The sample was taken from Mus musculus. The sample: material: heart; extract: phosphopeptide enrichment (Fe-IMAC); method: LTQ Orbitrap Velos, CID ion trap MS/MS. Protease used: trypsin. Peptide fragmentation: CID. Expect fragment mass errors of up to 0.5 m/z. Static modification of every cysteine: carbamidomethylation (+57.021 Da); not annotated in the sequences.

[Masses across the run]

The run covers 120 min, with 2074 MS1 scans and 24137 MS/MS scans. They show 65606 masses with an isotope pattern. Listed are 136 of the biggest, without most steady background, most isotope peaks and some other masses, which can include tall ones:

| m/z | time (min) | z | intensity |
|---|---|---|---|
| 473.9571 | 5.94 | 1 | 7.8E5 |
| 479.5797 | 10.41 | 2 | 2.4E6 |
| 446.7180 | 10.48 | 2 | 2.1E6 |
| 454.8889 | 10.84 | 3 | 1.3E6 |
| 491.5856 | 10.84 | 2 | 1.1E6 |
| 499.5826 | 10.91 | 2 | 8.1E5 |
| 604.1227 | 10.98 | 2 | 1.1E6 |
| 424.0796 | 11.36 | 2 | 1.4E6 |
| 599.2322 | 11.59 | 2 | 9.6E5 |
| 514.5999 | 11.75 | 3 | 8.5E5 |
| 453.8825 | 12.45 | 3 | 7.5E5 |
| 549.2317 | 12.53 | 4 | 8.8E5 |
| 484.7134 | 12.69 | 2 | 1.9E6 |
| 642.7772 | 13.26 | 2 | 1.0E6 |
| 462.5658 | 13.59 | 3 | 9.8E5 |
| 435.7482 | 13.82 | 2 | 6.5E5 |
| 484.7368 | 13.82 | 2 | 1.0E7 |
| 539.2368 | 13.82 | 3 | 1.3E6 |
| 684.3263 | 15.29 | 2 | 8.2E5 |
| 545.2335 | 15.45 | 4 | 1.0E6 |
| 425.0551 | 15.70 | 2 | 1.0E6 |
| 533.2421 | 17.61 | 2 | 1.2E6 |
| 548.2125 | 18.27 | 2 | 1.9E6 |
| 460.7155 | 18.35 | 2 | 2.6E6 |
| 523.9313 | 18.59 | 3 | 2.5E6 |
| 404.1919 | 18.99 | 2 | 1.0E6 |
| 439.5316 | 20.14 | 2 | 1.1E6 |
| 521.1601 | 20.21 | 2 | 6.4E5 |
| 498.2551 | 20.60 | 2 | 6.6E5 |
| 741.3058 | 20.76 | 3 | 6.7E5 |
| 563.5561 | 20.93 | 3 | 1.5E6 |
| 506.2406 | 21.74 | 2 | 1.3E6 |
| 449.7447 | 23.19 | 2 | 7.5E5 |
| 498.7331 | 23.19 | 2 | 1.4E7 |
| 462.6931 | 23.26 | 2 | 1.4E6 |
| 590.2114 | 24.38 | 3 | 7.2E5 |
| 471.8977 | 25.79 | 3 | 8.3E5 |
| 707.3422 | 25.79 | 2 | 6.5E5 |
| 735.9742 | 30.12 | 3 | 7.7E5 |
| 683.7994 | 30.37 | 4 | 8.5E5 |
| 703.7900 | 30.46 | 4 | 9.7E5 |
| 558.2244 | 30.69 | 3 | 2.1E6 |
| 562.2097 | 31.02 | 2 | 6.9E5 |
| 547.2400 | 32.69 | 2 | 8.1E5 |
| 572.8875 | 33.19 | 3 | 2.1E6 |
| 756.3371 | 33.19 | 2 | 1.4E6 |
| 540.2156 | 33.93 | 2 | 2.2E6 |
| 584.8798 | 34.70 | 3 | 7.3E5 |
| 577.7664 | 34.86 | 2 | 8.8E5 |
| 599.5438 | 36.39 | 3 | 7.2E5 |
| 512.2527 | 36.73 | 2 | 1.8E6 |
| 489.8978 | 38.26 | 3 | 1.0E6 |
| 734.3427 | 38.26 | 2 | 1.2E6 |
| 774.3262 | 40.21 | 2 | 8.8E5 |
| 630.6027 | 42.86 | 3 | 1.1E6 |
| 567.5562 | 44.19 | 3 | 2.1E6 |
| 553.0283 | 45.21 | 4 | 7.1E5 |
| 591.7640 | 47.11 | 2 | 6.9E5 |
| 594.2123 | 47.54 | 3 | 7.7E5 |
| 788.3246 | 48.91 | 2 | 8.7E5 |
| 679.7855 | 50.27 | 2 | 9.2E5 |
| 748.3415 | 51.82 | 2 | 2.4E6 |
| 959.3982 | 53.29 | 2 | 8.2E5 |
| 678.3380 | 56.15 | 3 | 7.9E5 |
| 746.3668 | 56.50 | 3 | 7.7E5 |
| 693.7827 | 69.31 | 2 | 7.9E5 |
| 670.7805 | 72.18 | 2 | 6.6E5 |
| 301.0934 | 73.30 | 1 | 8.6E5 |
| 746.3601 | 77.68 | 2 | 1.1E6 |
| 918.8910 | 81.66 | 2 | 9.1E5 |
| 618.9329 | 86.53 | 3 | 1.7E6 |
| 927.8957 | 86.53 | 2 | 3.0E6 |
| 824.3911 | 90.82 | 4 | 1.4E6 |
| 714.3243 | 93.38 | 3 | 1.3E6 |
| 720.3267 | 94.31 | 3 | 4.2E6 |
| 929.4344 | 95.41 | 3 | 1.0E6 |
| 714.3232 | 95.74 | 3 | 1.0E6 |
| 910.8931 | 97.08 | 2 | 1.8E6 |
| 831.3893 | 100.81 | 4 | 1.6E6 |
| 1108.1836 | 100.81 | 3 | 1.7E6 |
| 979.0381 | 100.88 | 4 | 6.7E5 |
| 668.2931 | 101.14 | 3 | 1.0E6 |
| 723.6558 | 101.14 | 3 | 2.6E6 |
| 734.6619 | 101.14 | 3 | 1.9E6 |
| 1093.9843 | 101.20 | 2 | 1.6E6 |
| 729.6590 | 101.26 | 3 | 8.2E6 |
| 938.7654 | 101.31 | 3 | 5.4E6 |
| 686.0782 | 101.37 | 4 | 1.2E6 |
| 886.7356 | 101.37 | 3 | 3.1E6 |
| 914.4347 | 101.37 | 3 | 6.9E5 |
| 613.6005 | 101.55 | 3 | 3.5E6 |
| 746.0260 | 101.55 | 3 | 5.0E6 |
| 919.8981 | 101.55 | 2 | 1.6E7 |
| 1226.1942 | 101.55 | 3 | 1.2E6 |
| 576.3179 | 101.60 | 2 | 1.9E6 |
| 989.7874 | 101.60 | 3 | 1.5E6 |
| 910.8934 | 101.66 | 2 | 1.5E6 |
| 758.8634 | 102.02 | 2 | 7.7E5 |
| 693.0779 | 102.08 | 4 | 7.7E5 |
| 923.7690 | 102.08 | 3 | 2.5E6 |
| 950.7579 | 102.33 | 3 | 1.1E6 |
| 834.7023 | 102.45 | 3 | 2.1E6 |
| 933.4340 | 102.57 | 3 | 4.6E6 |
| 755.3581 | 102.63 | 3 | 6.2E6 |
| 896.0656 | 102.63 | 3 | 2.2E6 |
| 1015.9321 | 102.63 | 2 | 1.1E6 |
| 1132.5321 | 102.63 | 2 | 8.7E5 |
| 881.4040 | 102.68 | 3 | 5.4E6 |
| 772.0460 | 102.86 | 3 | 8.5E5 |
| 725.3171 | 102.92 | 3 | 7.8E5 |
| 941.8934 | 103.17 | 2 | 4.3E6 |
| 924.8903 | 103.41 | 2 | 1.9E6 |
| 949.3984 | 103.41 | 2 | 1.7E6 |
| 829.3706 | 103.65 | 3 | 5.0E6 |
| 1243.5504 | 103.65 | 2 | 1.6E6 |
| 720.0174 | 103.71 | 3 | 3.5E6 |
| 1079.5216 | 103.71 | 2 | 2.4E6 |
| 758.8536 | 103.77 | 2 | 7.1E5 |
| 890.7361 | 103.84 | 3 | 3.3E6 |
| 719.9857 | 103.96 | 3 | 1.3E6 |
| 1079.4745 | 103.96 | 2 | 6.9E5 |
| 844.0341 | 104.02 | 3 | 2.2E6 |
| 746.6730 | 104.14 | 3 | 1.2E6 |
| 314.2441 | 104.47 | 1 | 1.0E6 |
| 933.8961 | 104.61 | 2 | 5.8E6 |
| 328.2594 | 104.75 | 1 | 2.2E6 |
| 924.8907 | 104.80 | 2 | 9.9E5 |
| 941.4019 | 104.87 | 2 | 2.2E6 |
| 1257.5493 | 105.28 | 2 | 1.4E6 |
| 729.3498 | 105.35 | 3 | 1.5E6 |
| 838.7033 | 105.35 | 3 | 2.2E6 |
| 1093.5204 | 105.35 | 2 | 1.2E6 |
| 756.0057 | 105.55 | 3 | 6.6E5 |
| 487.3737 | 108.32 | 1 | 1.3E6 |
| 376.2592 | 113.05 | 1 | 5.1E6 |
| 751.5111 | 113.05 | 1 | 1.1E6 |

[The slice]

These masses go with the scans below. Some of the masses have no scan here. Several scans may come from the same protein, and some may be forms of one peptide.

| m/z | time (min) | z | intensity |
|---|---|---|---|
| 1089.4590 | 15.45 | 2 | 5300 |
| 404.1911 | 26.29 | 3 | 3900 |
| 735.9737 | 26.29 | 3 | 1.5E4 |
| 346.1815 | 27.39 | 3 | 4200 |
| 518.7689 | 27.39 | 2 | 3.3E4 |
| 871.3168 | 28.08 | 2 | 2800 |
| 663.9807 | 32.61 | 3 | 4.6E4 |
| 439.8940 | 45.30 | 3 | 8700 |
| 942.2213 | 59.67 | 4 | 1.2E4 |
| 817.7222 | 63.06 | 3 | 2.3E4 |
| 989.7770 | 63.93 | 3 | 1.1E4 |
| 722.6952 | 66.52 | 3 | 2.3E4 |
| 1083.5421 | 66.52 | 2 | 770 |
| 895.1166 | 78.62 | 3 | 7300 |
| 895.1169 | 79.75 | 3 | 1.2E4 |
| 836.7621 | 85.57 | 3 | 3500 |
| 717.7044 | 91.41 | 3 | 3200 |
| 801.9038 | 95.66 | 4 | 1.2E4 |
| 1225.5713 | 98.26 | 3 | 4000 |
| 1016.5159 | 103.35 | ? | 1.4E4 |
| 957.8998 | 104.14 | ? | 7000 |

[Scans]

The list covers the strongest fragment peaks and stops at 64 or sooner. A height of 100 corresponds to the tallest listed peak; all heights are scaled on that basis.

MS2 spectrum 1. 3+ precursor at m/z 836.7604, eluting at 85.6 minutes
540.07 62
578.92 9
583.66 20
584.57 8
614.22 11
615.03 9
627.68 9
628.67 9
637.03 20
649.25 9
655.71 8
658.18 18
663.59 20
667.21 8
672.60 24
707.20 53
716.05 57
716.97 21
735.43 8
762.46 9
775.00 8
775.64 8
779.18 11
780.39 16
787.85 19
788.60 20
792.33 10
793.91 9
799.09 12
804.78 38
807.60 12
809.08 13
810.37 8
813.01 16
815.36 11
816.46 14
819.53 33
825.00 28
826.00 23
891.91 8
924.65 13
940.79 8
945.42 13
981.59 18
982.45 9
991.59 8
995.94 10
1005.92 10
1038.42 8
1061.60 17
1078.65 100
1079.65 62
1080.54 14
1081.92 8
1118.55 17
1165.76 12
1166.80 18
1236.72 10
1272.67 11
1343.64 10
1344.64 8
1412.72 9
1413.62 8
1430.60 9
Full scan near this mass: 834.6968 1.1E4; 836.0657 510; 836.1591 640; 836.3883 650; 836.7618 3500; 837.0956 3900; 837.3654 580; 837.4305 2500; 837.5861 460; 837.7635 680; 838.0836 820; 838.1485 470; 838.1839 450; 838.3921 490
Likeliest peptide: GSGRSS[Phospho]PAPNPALASPGPAQLQLVR [leaning, 65%]; else GSGRS[Phospho]SPAPNPALASPGPAQLQLVR [doubtful, 15%]; else GS[Phospho]GRSSPAPNPALASPGPAQLQLVR [doubtful, 15%]
Source protein: KN motif and ankyrin repeat domain-containing protein 3 (Kank3, Q9Z1P7)
Annotation (best match): 540.07 y10(2+); 637.03 b13(2+); 672.60 b14(2+); 707.20 b15-18(2+) or b15-17(2+); 716.05 b15(2+); 780.39 b8; 810.37 y7-17; 816.46 y16(2+); 924.65 y8; 981.59 y9; 982.45 y9 isotope; 991.59 b10; 1078.65 y10; 1079.65 y10 isotope; 1118.55 b24-98(2+) or b23(2+); 1165.76 y11; 1236.72 y12; 1272.67 b13; 1343.64 b14; 1344.64 b14 isotope; 1430.60 b15

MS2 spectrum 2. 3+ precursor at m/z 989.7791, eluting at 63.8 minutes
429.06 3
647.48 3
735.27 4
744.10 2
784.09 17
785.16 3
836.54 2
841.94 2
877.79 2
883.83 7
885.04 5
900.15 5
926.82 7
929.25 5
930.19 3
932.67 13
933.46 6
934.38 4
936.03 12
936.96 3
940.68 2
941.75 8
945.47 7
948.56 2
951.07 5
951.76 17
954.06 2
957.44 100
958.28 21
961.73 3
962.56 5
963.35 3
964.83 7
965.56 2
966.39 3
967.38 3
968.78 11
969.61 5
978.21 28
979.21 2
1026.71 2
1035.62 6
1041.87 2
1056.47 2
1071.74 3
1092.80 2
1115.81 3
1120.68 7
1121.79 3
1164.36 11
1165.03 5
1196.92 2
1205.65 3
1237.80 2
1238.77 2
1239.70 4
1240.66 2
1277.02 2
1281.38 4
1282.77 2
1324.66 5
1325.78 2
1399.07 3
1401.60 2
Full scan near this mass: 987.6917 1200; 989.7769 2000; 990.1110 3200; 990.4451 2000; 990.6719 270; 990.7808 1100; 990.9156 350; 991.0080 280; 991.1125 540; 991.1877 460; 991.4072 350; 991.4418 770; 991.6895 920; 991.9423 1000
Likeliest peptide: ATFSSM[Oxidation]SGLDSVSDSGEGRGS[Phospho]PLREVSR [leaning, 75%]; else ATFSSM[Oxidation]SGLDSVSDS[Phospho]GEGRGSPLREVSR [doubtful, 15%]; else ATFSSM[Oxidation]SGLDSVSDSGEGRGSPLREVS[Phospho]R [doubtful, 5%]
Source protein: LIM domain only 7 (Lmo7, A0AAQ4VMW3)
Annotation (best match): 784.09 y14(2+); 932.67 y26(3+); 957.44 parent-98(3+); 978.21 y18(2+); 1035.62 y19(2+); 1071.74 y21-98(2+); 1120.68 y21(2+); 1164.36 y22(2+); 1237.80 y23(2+); 1239.70 b24(2+); 1401.60 b14

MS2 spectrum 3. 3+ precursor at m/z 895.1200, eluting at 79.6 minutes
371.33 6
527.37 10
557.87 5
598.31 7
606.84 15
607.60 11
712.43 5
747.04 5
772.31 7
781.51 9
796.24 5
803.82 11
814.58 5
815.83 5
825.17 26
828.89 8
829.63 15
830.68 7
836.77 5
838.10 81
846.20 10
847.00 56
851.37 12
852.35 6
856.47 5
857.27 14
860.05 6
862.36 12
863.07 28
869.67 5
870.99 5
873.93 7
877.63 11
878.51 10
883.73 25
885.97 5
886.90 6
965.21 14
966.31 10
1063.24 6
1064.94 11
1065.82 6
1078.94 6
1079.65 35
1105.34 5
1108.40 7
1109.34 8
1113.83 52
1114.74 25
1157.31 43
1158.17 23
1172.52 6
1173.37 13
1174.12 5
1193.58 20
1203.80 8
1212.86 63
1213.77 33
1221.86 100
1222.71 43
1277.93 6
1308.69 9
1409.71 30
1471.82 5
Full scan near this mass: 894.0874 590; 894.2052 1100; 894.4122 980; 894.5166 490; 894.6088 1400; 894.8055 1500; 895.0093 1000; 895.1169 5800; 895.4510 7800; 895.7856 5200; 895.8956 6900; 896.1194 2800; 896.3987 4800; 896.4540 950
Likeliest peptide: LQESPSLSALSETQPPS[Phospho]PARPSVPK [fairly confident, 90%]
Source protein: Striated muscle-specific serine/threonine-protein kinase (Speg, Q62407)
Annotation: 371.33 b3; 527.37 y5; 606.84 y11(2+); 829.63 y15(2+); 965.21 y18(2+); 1064.94 y21-98(2+) or y20(2+); 1078.94 b21-98(2+); 1108.40 y22-98(2+); 1113.83 b11 or y21(2+); 1157.31 y22(2+); 1212.86 y11; 1213.77 y11 isotope; 1221.86 y23(2+); 1471.82 b14

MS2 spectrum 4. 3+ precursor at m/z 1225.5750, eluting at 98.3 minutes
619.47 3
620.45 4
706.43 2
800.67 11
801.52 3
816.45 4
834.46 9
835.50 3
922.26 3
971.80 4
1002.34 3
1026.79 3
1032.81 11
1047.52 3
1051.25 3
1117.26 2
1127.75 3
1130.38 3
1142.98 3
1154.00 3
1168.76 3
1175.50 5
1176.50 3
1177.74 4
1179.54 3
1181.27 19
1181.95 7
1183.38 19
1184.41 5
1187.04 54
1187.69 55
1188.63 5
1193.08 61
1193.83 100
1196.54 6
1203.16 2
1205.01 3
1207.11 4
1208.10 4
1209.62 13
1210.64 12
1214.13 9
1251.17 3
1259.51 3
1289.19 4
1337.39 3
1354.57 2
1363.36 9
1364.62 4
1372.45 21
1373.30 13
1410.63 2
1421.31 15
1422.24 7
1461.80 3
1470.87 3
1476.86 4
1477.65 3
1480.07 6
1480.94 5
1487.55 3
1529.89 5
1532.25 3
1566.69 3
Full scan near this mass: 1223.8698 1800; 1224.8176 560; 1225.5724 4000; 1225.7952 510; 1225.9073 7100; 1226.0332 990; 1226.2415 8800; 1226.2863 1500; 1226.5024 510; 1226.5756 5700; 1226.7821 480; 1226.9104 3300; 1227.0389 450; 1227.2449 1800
Likeliest peptide: [Gln->pyro-Glu]-QSPWHSQPAGVYASSS[Phospho]VQDFSRPPPQLLSTSNR [tentative, 45%]; else [Gln->pyro-Glu]-QSPWHSQPAGVYAS[Phospho]SSVQDFSRPPPQLLSTSNR [doubtful, 20%]; else [Gln->pyro-Glu]-QSPWHSQPAGVYASS[Phospho]SVQDFSRPPPQLLSTSNR [doubtful, 15%]
Source protein: LIM domain only 7 (Lmo7, A0AAQ4VMW3), if the peptide is right
Annotation (best match): 619.47 b5; 706.43 b6; 800.67 y14(2+); 816.45 b7-18; 834.46 b7; 835.50 b7 isotope; 922.26 y16(2+); 1032.81 y29-98(3+); 1177.74 y21(2+); 1193.08 parent-98(3+); 1209.62 y11; 1210.64 y11 isotope; 1337.39 y24(2+); 1372.45 y26-98(2+) or y25(2+); 1421.31 y26(2+); 1461.80 b14-18; 1566.69 b15

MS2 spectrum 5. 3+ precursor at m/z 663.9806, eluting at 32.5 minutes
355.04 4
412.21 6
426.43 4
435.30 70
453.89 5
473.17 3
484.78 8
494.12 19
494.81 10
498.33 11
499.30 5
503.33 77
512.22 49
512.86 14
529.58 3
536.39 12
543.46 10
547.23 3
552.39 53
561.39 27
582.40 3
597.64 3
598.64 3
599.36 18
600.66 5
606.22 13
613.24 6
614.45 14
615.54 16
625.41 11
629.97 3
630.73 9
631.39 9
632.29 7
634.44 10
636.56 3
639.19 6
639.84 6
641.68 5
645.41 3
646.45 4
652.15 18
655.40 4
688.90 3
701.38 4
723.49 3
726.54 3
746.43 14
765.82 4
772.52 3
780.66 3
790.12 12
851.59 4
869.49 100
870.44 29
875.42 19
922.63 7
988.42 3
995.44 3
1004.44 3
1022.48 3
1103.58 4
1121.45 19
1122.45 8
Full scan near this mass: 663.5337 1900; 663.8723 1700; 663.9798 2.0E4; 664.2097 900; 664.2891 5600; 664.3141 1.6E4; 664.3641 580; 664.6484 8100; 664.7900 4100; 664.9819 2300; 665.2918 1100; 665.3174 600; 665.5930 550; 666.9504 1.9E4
Likeliest peptide: RSSQPS[Phospho]PTTVPASDSPPAK [leaning, 75%]; else RSS[Phospho]QPSPTTVPASDSPPAK [doubtful, 10%]; else RS[Phospho]SQPSPTTVPASDSPPAK [doubtful, 10%]
Source protein: MAP7 domain-containing protein 1 (Map7d1, A2AJI0)
Annotation (best match): 435.30 y9(2+); 484.78 y10(2+); 512.22 b9(2+) or b10-98(2+); 552.39 b10-18(2+); 561.39 b10(2+); 614.45 y6; 625.41 b6-98 or y13-18(2+); 631.39 parent-98(3+); 634.44 y13(2+); 639.84 b13-98(2+); 645.41 b12(2+); 688.90 b13(2+); 701.38 y7; 723.49 b6; 746.43 b14(2+); 772.52 y8; 790.12 b15(2+); 869.49 y9; 870.44 y9 isotope; 922.63 b18(2+); 1004.44 b9-18; 1022.48 b9; 1121.45 b10; 1122.45 b10 isotope

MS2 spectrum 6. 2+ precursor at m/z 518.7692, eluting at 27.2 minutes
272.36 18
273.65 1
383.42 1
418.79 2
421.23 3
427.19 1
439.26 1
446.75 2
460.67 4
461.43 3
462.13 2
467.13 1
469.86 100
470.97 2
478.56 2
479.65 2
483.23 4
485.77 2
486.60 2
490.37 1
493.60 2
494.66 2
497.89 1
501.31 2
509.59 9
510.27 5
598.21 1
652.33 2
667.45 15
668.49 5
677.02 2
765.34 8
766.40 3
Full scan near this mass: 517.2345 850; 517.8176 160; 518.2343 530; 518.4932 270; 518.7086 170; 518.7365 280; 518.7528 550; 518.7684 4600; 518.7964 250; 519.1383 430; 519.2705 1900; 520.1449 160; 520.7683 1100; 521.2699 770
Likeliest peptide: LSALGRS[Phospho]PR [confident, 99%]
Source protein: Striated muscle-specific serine/threonine-protein kinase (Speg, Q62407)
Annotation: 272.36 y2 or b3; 418.79 y7(2+); 421.23 y3-18; 469.86 parent-98(2+); 509.59 parent-18(2+); 667.45 y6-98 or b7-98; 765.34 y6 or b7

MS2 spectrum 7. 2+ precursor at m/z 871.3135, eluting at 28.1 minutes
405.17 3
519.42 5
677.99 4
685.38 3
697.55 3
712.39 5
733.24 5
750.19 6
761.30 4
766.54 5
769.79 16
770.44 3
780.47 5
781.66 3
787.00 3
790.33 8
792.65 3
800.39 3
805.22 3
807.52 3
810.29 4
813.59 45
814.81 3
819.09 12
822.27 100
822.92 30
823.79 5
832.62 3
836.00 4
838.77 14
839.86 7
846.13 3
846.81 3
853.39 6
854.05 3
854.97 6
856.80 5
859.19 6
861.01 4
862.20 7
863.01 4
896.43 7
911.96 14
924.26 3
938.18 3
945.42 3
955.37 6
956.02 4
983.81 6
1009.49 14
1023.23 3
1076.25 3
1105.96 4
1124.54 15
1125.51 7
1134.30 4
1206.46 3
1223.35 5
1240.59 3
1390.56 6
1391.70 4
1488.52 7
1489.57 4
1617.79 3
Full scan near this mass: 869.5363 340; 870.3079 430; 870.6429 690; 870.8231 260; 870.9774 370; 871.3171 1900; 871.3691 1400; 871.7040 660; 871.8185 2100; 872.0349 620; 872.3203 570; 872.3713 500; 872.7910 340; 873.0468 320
Likeliest peptide: RPPPAM[Oxidation]DDLDDDS[Phospho]DS [confident, 99%]
Source protein: Prostaglandin E synthase 3 like (Ptges3l, A2A4P5)
Annotation: 405.17 y4-98; 519.42 b5; 712.39 b13-98(2+); 733.24 y6; 769.79 b14-98(2+); 819.09 b14(2+); 822.27 parent-98(2+); 896.43 b8; 1009.49 b9; 1076.25 y9; 1124.54 b10; 1223.35 y10; 1390.56 y13-98; 1391.70 y13-98 isotope; 1488.52 y13; 1489.57 y13 isotope

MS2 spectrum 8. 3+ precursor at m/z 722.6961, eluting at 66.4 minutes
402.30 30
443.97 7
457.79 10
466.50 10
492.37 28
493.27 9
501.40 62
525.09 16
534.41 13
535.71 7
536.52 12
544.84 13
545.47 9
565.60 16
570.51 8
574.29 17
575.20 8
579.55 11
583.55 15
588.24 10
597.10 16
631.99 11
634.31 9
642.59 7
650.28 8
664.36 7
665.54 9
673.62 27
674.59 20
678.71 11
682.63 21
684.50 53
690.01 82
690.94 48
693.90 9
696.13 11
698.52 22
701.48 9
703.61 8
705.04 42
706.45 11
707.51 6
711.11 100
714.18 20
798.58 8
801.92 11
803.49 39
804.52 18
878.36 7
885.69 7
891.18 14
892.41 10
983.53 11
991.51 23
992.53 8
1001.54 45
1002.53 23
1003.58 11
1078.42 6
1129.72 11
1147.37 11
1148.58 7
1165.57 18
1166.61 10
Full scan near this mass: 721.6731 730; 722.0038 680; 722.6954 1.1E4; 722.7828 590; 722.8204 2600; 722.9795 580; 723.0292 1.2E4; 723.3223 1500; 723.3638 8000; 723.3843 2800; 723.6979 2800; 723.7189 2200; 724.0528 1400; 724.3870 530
Likeliest peptide: SLS[Phospho]PAKEVVSSPTPESTTLR [fairly confident, 85%]; else S[Phospho]LSPAKEVVSSPTPESTTLR [doubtful, 10%]
Source protein: Striated muscle-specific serine/threonine-protein kinase (Speg, Q62407)
Annotation (best match): 402.30 y7(2+); 501.40 y9(2+); 534.41 b11-98(2+); 535.71 y10-18(2+); 544.84 y10(2+); 583.55 b11(2+); 588.24 y11(2+); 631.99 b12(2+); 664.36 b6; 682.63 b13(2+); 690.01 parent-98(3+); 693.90 y19(3+); 706.45 y6; 707.51 y6 isotope; 803.49 y7; 804.52 y7 isotope; 891.18 b18-98(2+) or y17-18(2+); 983.53 y18(2+) or y9-18; 991.51 b9; 992.53 b9 isotope; 1001.54 y9; 1002.53 y9 isotope; 1078.42 b10; 1165.57 b11; 1166.61 b11 isotope

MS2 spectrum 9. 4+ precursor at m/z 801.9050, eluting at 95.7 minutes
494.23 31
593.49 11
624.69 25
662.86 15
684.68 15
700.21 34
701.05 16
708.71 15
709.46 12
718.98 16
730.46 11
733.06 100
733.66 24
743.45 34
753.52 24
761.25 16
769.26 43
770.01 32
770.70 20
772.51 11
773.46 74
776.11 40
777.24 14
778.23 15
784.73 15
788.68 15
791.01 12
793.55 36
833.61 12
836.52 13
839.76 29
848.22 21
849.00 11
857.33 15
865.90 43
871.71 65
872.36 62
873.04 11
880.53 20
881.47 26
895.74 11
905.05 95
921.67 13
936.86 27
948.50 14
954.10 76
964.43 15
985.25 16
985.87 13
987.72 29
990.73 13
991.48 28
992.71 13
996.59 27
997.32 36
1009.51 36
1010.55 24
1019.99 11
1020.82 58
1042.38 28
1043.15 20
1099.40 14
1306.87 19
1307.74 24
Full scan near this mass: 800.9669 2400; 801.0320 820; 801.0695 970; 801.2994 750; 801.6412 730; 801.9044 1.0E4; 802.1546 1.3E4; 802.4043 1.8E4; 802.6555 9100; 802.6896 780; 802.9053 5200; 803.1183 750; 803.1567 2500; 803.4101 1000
Likeliest peptide: ARVPTVPPRPGSSLSGS[Phospho]IENLESEAVFEAK [doubtful, 30%]; else ARVPTVPPRPGSSLS[Phospho]GSIENLESEAVFEAK [doubtful, 30%]; else ARVPTVPPRPGSS[Phospho]LSGSIENLESEAVFEAK [doubtful, 15%]; else ARVPTVPPRPGS[Phospho]SLSGSIENLESEAVFEAK [doubtful, 10%]
Source protein: Striated muscle-specific serine/threonine-protein kinase (Speg, Q62407)
Annotation (best match): 494.23 y4; 593.49 y5; 708.71 b14(2+); 733.06 b21(3+); 776.11 b22(3+); 793.55 y7; 871.71 b18-98(2+) or b25(3+); 880.53 y8; 895.74 y16(2+); 985.25 b19(2+); 1009.51 y9; 1010.55 y9 isotope; 1042.38 b20(2+); 1306.87 b25(2+)

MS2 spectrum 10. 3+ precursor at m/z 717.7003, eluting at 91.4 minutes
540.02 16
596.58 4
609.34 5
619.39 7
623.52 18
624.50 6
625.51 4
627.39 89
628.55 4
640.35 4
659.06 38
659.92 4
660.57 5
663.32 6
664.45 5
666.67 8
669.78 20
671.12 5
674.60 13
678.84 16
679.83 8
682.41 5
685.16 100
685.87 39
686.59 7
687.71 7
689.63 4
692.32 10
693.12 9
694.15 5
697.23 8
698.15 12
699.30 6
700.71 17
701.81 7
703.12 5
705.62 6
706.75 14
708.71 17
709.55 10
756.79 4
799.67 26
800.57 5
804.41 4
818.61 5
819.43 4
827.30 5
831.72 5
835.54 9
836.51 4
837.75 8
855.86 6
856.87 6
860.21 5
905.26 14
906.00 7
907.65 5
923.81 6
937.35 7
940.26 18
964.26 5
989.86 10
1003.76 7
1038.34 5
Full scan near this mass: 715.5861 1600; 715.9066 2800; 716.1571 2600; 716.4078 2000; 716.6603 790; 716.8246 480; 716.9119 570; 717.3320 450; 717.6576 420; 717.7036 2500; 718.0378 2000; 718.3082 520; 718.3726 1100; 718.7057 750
Likeliest peptide: SSPAPNPALAS[Phospho]PGPAQLQLVR [fairly confident, 90%]
Source protein: KN motif and ankyrin repeat domain-containing protein 3 (Kank3, Q9Z1P7)
Annotation: 540.02 y10(2+); 623.52 y11(2+); 659.06 y12(2+); 666.67 y13-98(2+); 685.16 parent-98(3+); 799.67 y15(2+); 835.54 b9; 836.51 b9 isotope; 905.26 y17(2+)

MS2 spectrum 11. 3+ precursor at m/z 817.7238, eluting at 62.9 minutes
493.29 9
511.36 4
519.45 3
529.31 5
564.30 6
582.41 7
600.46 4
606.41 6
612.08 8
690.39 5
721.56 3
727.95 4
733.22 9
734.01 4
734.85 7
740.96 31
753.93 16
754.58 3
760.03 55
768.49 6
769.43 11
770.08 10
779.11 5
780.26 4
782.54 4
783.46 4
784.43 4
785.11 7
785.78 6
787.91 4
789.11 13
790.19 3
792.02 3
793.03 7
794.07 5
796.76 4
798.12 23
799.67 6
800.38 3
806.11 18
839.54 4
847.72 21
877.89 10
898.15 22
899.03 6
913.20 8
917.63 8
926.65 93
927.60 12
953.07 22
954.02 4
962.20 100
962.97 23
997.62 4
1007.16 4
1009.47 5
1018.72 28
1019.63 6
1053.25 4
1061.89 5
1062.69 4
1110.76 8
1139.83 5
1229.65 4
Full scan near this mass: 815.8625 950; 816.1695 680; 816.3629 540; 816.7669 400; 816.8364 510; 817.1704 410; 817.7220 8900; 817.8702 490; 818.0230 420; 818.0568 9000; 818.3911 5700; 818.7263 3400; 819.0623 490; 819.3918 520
Likeliest peptide: SSGPSLAGTVESRPQT[Phospho]PLSEASGR [fairly confident, 95%]
Source protein: Striated muscle-specific serine/threonine-protein kinase (Speg, Q62407)
Annotation: 529.31 b6; 612.08 y11(2+) or y17-18(3+); 727.95 b15(2+); 733.22 y13(2+); 740.96 y21(3+); 760.03 y22(3+); 769.43 b16-98(2+); 789.11 y14-18(2+) or y23(3+); 798.12 y14(2+); 847.72 y15(2+); 898.15 y16(2+); 913.20 y18-98(2+); 926.65 y17(2+); 953.07 y18-18(2+); 962.20 y18(2+); 1018.72 y19(2+); 1110.76 y21(2+) or b22(2+); 1229.65 b13

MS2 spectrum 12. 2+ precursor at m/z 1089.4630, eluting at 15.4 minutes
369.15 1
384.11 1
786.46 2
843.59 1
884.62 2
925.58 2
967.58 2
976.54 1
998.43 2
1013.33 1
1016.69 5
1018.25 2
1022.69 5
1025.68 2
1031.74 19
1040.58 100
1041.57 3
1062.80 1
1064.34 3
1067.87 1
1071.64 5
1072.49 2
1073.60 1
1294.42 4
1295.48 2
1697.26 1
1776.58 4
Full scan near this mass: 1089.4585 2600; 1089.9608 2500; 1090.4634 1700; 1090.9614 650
Likeliest peptide: VMHTQCHSTPDS[Phospho]AEDVRK [leaning, 80%]; else VMHTQCHST[Phospho]PDSAEDVRK [doubtful, 5%]
Source protein: Alpha-2-HS-glycoprotein (Ahsg, P29699)
Annotation (best match): 786.46 y7-98; 925.58 y16-98(2+); 998.43 y9-98; 1016.69 b17(2+); 1031.74 y17-17(2+); 1040.58 parent-98(2+); 1064.34 b9-18; 1294.42 b11; 1295.48 b11 isotope; 1776.58 b15

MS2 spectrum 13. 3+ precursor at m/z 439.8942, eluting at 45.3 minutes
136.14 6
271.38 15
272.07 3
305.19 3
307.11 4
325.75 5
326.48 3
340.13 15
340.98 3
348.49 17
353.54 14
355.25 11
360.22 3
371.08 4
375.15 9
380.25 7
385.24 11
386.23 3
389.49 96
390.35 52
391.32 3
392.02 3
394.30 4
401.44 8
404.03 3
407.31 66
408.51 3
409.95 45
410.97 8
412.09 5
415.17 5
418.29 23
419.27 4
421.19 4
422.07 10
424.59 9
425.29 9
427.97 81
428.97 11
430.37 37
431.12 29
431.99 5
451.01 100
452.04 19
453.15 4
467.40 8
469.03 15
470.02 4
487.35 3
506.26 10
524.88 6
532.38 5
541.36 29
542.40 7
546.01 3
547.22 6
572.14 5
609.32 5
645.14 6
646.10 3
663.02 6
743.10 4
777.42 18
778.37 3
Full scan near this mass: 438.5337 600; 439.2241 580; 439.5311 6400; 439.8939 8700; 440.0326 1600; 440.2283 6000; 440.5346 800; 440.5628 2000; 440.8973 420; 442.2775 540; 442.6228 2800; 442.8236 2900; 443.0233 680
Likeliest peptide: LPSSRS[Phospho]QPPLR [doubtful, 35%]
Source protein: Rhodopsin (Rho, A0A0N4SWC6), if the peptide is right
Annotation: 271.38 b5(2+); 385.24 y3 or b4; 389.49 y6(2+); 407.31 parent-98(3+); 409.95 b7-18(2+); 418.29 b8-98(2+) or y7-98(2+); 467.40 b8(2+) or y7(2+); 541.36 b5; 542.40 b5 isotope; 777.42 y6; 778.37 y6 isotope

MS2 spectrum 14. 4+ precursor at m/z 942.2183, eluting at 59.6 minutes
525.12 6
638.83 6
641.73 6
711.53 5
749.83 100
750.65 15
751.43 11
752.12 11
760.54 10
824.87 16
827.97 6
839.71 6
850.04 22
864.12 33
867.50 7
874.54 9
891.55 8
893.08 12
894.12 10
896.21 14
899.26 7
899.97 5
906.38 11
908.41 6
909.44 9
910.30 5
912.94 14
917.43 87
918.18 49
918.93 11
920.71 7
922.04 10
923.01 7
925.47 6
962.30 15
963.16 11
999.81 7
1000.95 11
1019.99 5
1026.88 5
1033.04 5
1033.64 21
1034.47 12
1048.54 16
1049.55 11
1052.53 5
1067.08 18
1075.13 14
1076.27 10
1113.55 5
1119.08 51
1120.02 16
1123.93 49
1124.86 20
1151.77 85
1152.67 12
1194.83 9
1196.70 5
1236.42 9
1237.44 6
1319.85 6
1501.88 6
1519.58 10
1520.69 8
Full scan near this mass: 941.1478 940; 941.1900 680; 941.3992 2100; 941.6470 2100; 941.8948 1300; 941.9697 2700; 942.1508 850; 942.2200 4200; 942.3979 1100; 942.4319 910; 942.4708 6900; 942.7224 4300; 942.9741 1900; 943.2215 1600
Likeliest peptide: S[Phospho]PEPSAVTSRDSPQPPEPQPVPEKVPEPKPEPVR selected as M+1 [tentative, 55%]; else SPEPSAVTSRDS[Phospho]PQPPEPQPVPEKVPEPKPEPVR selected as M+1 [doubtful, 20%]; else SPEPS[Phospho]AVTSRDSPQPPEPQPVPEKVPEPKPEPVR selected as M+1 [doubtful, 10%]
Source protein: Striated muscle-specific serine/threonine-protein kinase (Speg, Q62407)
Annotation (best match): 711.53 b14-98(2+); 749.83 y20(3+); 760.54 b14(2+); 908.41 a9; 912.94 b17-18(2+); 917.43 parent-98(4+); 922.04 b17(2+); 962.30 y17(2+); 1026.88 y18(2+); 1048.54 y9; 1049.55 y9 isotope; 1075.13 y19(2+); 1123.93 y20(2+); 1236.42 y22(2+); 1501.88 y13; 1519.58 b14

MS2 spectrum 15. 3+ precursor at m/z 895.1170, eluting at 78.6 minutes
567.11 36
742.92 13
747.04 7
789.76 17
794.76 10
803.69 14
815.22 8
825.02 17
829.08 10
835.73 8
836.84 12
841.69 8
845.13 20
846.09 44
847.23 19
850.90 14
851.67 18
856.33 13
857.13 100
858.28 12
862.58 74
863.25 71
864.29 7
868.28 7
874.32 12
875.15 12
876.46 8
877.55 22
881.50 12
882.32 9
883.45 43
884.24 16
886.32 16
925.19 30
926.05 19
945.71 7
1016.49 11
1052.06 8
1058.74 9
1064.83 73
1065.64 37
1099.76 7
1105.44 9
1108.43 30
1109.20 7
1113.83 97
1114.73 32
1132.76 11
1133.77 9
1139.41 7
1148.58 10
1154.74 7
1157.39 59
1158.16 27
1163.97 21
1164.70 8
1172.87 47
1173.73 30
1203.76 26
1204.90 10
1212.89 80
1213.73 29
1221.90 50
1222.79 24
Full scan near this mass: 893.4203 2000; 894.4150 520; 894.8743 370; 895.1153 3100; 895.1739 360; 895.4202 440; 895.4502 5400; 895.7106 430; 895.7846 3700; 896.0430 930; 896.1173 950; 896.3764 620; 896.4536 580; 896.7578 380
Likeliest peptide: LQESPS[Phospho]LSALSETQPPSPARPSVPK [leaning, 65%]; else LQES[Phospho]PSLSALSETQPPSPARPSVPK [doubtful, 15%]; else LQESPSLS[Phospho]ALSETQPPSPARPSVPK [doubtful, 10%]
Source protein: Striated muscle-specific serine/threonine-protein kinase (Speg, Q62407)
Annotation (best match): 567.11 y11(2+); 742.92 y21(3+); 789.76 y15(2+); 846.09 y16(2+); 851.67 y8 or y24-18(3+); 862.58 parent-98(3+); 868.28 b17-98(2+); 881.50 y17(2+); 925.19 y18(2+); 1064.83 y20(2+) or y21-98(2+); 1113.83 y21(2+); 1132.76 y11; 1133.77 y11 isotope; 1157.39 y22(2+); 1172.87 y23-98(2+); 1221.90 y23(2+)

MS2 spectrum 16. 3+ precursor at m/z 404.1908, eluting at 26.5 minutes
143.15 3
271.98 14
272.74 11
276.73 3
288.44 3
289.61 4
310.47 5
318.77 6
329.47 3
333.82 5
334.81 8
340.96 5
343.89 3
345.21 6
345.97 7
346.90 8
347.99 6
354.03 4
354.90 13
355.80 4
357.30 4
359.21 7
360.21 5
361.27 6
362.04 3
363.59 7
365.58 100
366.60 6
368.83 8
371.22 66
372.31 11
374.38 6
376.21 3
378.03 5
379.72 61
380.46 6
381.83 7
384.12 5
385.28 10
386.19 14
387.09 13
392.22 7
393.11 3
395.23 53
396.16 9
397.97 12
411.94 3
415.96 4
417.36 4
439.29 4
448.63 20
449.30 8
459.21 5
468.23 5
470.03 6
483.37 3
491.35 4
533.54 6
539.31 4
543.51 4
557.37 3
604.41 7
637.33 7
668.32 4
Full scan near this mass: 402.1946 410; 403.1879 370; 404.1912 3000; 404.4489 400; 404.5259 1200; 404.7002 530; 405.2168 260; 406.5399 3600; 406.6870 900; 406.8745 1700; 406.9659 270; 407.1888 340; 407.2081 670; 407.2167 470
Likeliest peptide: RGS[Phospho]SAESALPR [tentative, 45%]; else RGSS[Phospho]AESALPR [doubtful, 30%]; else RGSSAES[Phospho]ALPR [doubtful, 10%]
Source protein: Striated muscle-specific serine/threonine-protein kinase (Speg, Q62407)
Annotation (best match): 271.98 y2 or y5(2+); 371.22 parent-98(3+); 385.28 y3; 468.23 b4; 539.31 b5; 668.32 b6

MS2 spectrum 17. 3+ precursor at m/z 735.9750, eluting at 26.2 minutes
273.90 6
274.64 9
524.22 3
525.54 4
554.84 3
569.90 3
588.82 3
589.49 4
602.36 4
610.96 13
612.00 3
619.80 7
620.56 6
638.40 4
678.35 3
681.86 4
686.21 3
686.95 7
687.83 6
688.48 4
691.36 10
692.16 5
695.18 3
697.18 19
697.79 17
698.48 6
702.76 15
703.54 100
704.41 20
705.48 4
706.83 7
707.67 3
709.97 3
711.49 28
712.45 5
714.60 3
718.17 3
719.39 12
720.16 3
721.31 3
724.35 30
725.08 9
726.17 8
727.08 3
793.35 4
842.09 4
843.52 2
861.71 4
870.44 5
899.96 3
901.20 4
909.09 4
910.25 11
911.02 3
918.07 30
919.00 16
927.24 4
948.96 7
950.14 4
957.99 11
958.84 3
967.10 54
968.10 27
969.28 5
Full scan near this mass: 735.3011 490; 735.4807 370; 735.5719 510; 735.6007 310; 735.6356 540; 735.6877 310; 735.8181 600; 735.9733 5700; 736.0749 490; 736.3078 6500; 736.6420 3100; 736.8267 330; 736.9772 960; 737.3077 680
Likeliest peptide: RVMHTQCHSTPDS[Phospho]AEDVR [fairly confident, 90%]
Source protein: Alpha-2-HS-glycoprotein (Ahsg, P29699)
Annotation: 524.22 b4; 610.96 b10-18(2+); 619.80 b10(2+); 703.54 parent-98(3+); 870.44 y8-98; 910.25 y15(2+); 918.07 b16-98(2+); 957.99 b16-18(2+); 967.10 b16(2+)

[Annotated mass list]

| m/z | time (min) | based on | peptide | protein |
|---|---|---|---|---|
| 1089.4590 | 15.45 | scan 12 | VMHTQCHSTPDS[Phospho]AEDVRK (site uncertain) | Ahsg |
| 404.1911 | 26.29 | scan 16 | RGS[Phospho]SAESALPR (site uncertain) | Speg |
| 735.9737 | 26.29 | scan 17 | RVMHTQCHSTPDS[Phospho]AEDVR | Ahsg |
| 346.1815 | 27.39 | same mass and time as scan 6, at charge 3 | LSALGRS[Phospho]PR | Speg |
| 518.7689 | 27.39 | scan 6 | LSALGRS[Phospho]PR | Speg |
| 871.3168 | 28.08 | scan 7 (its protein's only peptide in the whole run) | RPPPAM[Oxidation]DDLDDDS[Phospho]DS | Ptges3l (rests on one peptide) |
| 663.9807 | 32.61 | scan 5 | RSSQPS[Phospho]PTTVPASDSPPAK (site uncertain) | Map7d1 |
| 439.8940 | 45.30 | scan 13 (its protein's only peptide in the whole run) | LPSSRS[Phospho]QPPLR (only a guess) | Rho, if the peptide is right (rests on one peptide) |
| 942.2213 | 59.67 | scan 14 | S[Phospho]PEPSAVTSRDSPQPPEPQPVPEKVPEPKPEPVR selected as M+1 (site uncertain) | Speg |
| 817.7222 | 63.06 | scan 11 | SSGPSLAGTVESRPQT[Phospho]PLSEASGR | Speg |
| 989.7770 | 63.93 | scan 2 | ATFSSM[Oxidation]SGLDSVSDSGEGRGS[Phospho]PLREVSR (site uncertain) | Lmo7 |
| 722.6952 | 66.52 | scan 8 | SLS[Phospho]PAKEVVSSPTPESTTLR (site uncertain) | Speg |
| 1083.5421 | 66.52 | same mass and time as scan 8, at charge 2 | SLS[Phospho]PAKEVVSSPTPESTTLR (site uncertain) | Speg |
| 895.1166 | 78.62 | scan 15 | LQESPS[Phospho]LSALSETQPPSPARPSVPK (site uncertain) | Speg |
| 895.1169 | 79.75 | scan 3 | LQESPSLSALSETQPPS[Phospho]PARPSVPK | Speg |
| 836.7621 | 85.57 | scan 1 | GSGRSS[Phospho]PAPNPALASPGPAQLQLVR (site uncertain) | Kank3 |
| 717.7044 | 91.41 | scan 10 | SSPAPNPALAS[Phospho]PGPAQLQLVR | Kank3 |
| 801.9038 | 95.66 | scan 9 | ARVPTVPPRPGSSLSGS[Phospho]IENLESEAVFEAK (site uncertain) | Speg |
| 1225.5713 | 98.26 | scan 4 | [Gln->pyro-Glu]-QSPWHSQPAGVYASSS[Phospho]VQDFSRPPPQLLSTSNR (only a guess) | Lmo7, if the peptide is right |
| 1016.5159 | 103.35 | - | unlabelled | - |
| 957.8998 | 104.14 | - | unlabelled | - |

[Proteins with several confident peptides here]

- Scans 1 and 10: 2 peptides of KN motif and ankyrin repeat domain-containing protein 3 (Kank3, Q9Z1P7). These scans cover residues 162-186 of its 791 residues.
- Scans 3, 6, 8, 9, 11, 14, 15 and 16: 7 peptides of Striated muscle-specific serine/threonine-protein kinase (Speg, Q62407). These scans cover residues 364-396, 2017-2027, 2166-2190, 2196-2229, 2311-2340 and 2934-2953 of its 3262 residues.
- Scans 12 and 17: 2 peptides of Alpha-2-HS-glycoprotein (Ahsg, P29699). These scans cover residues 126-144 of its 345 residues.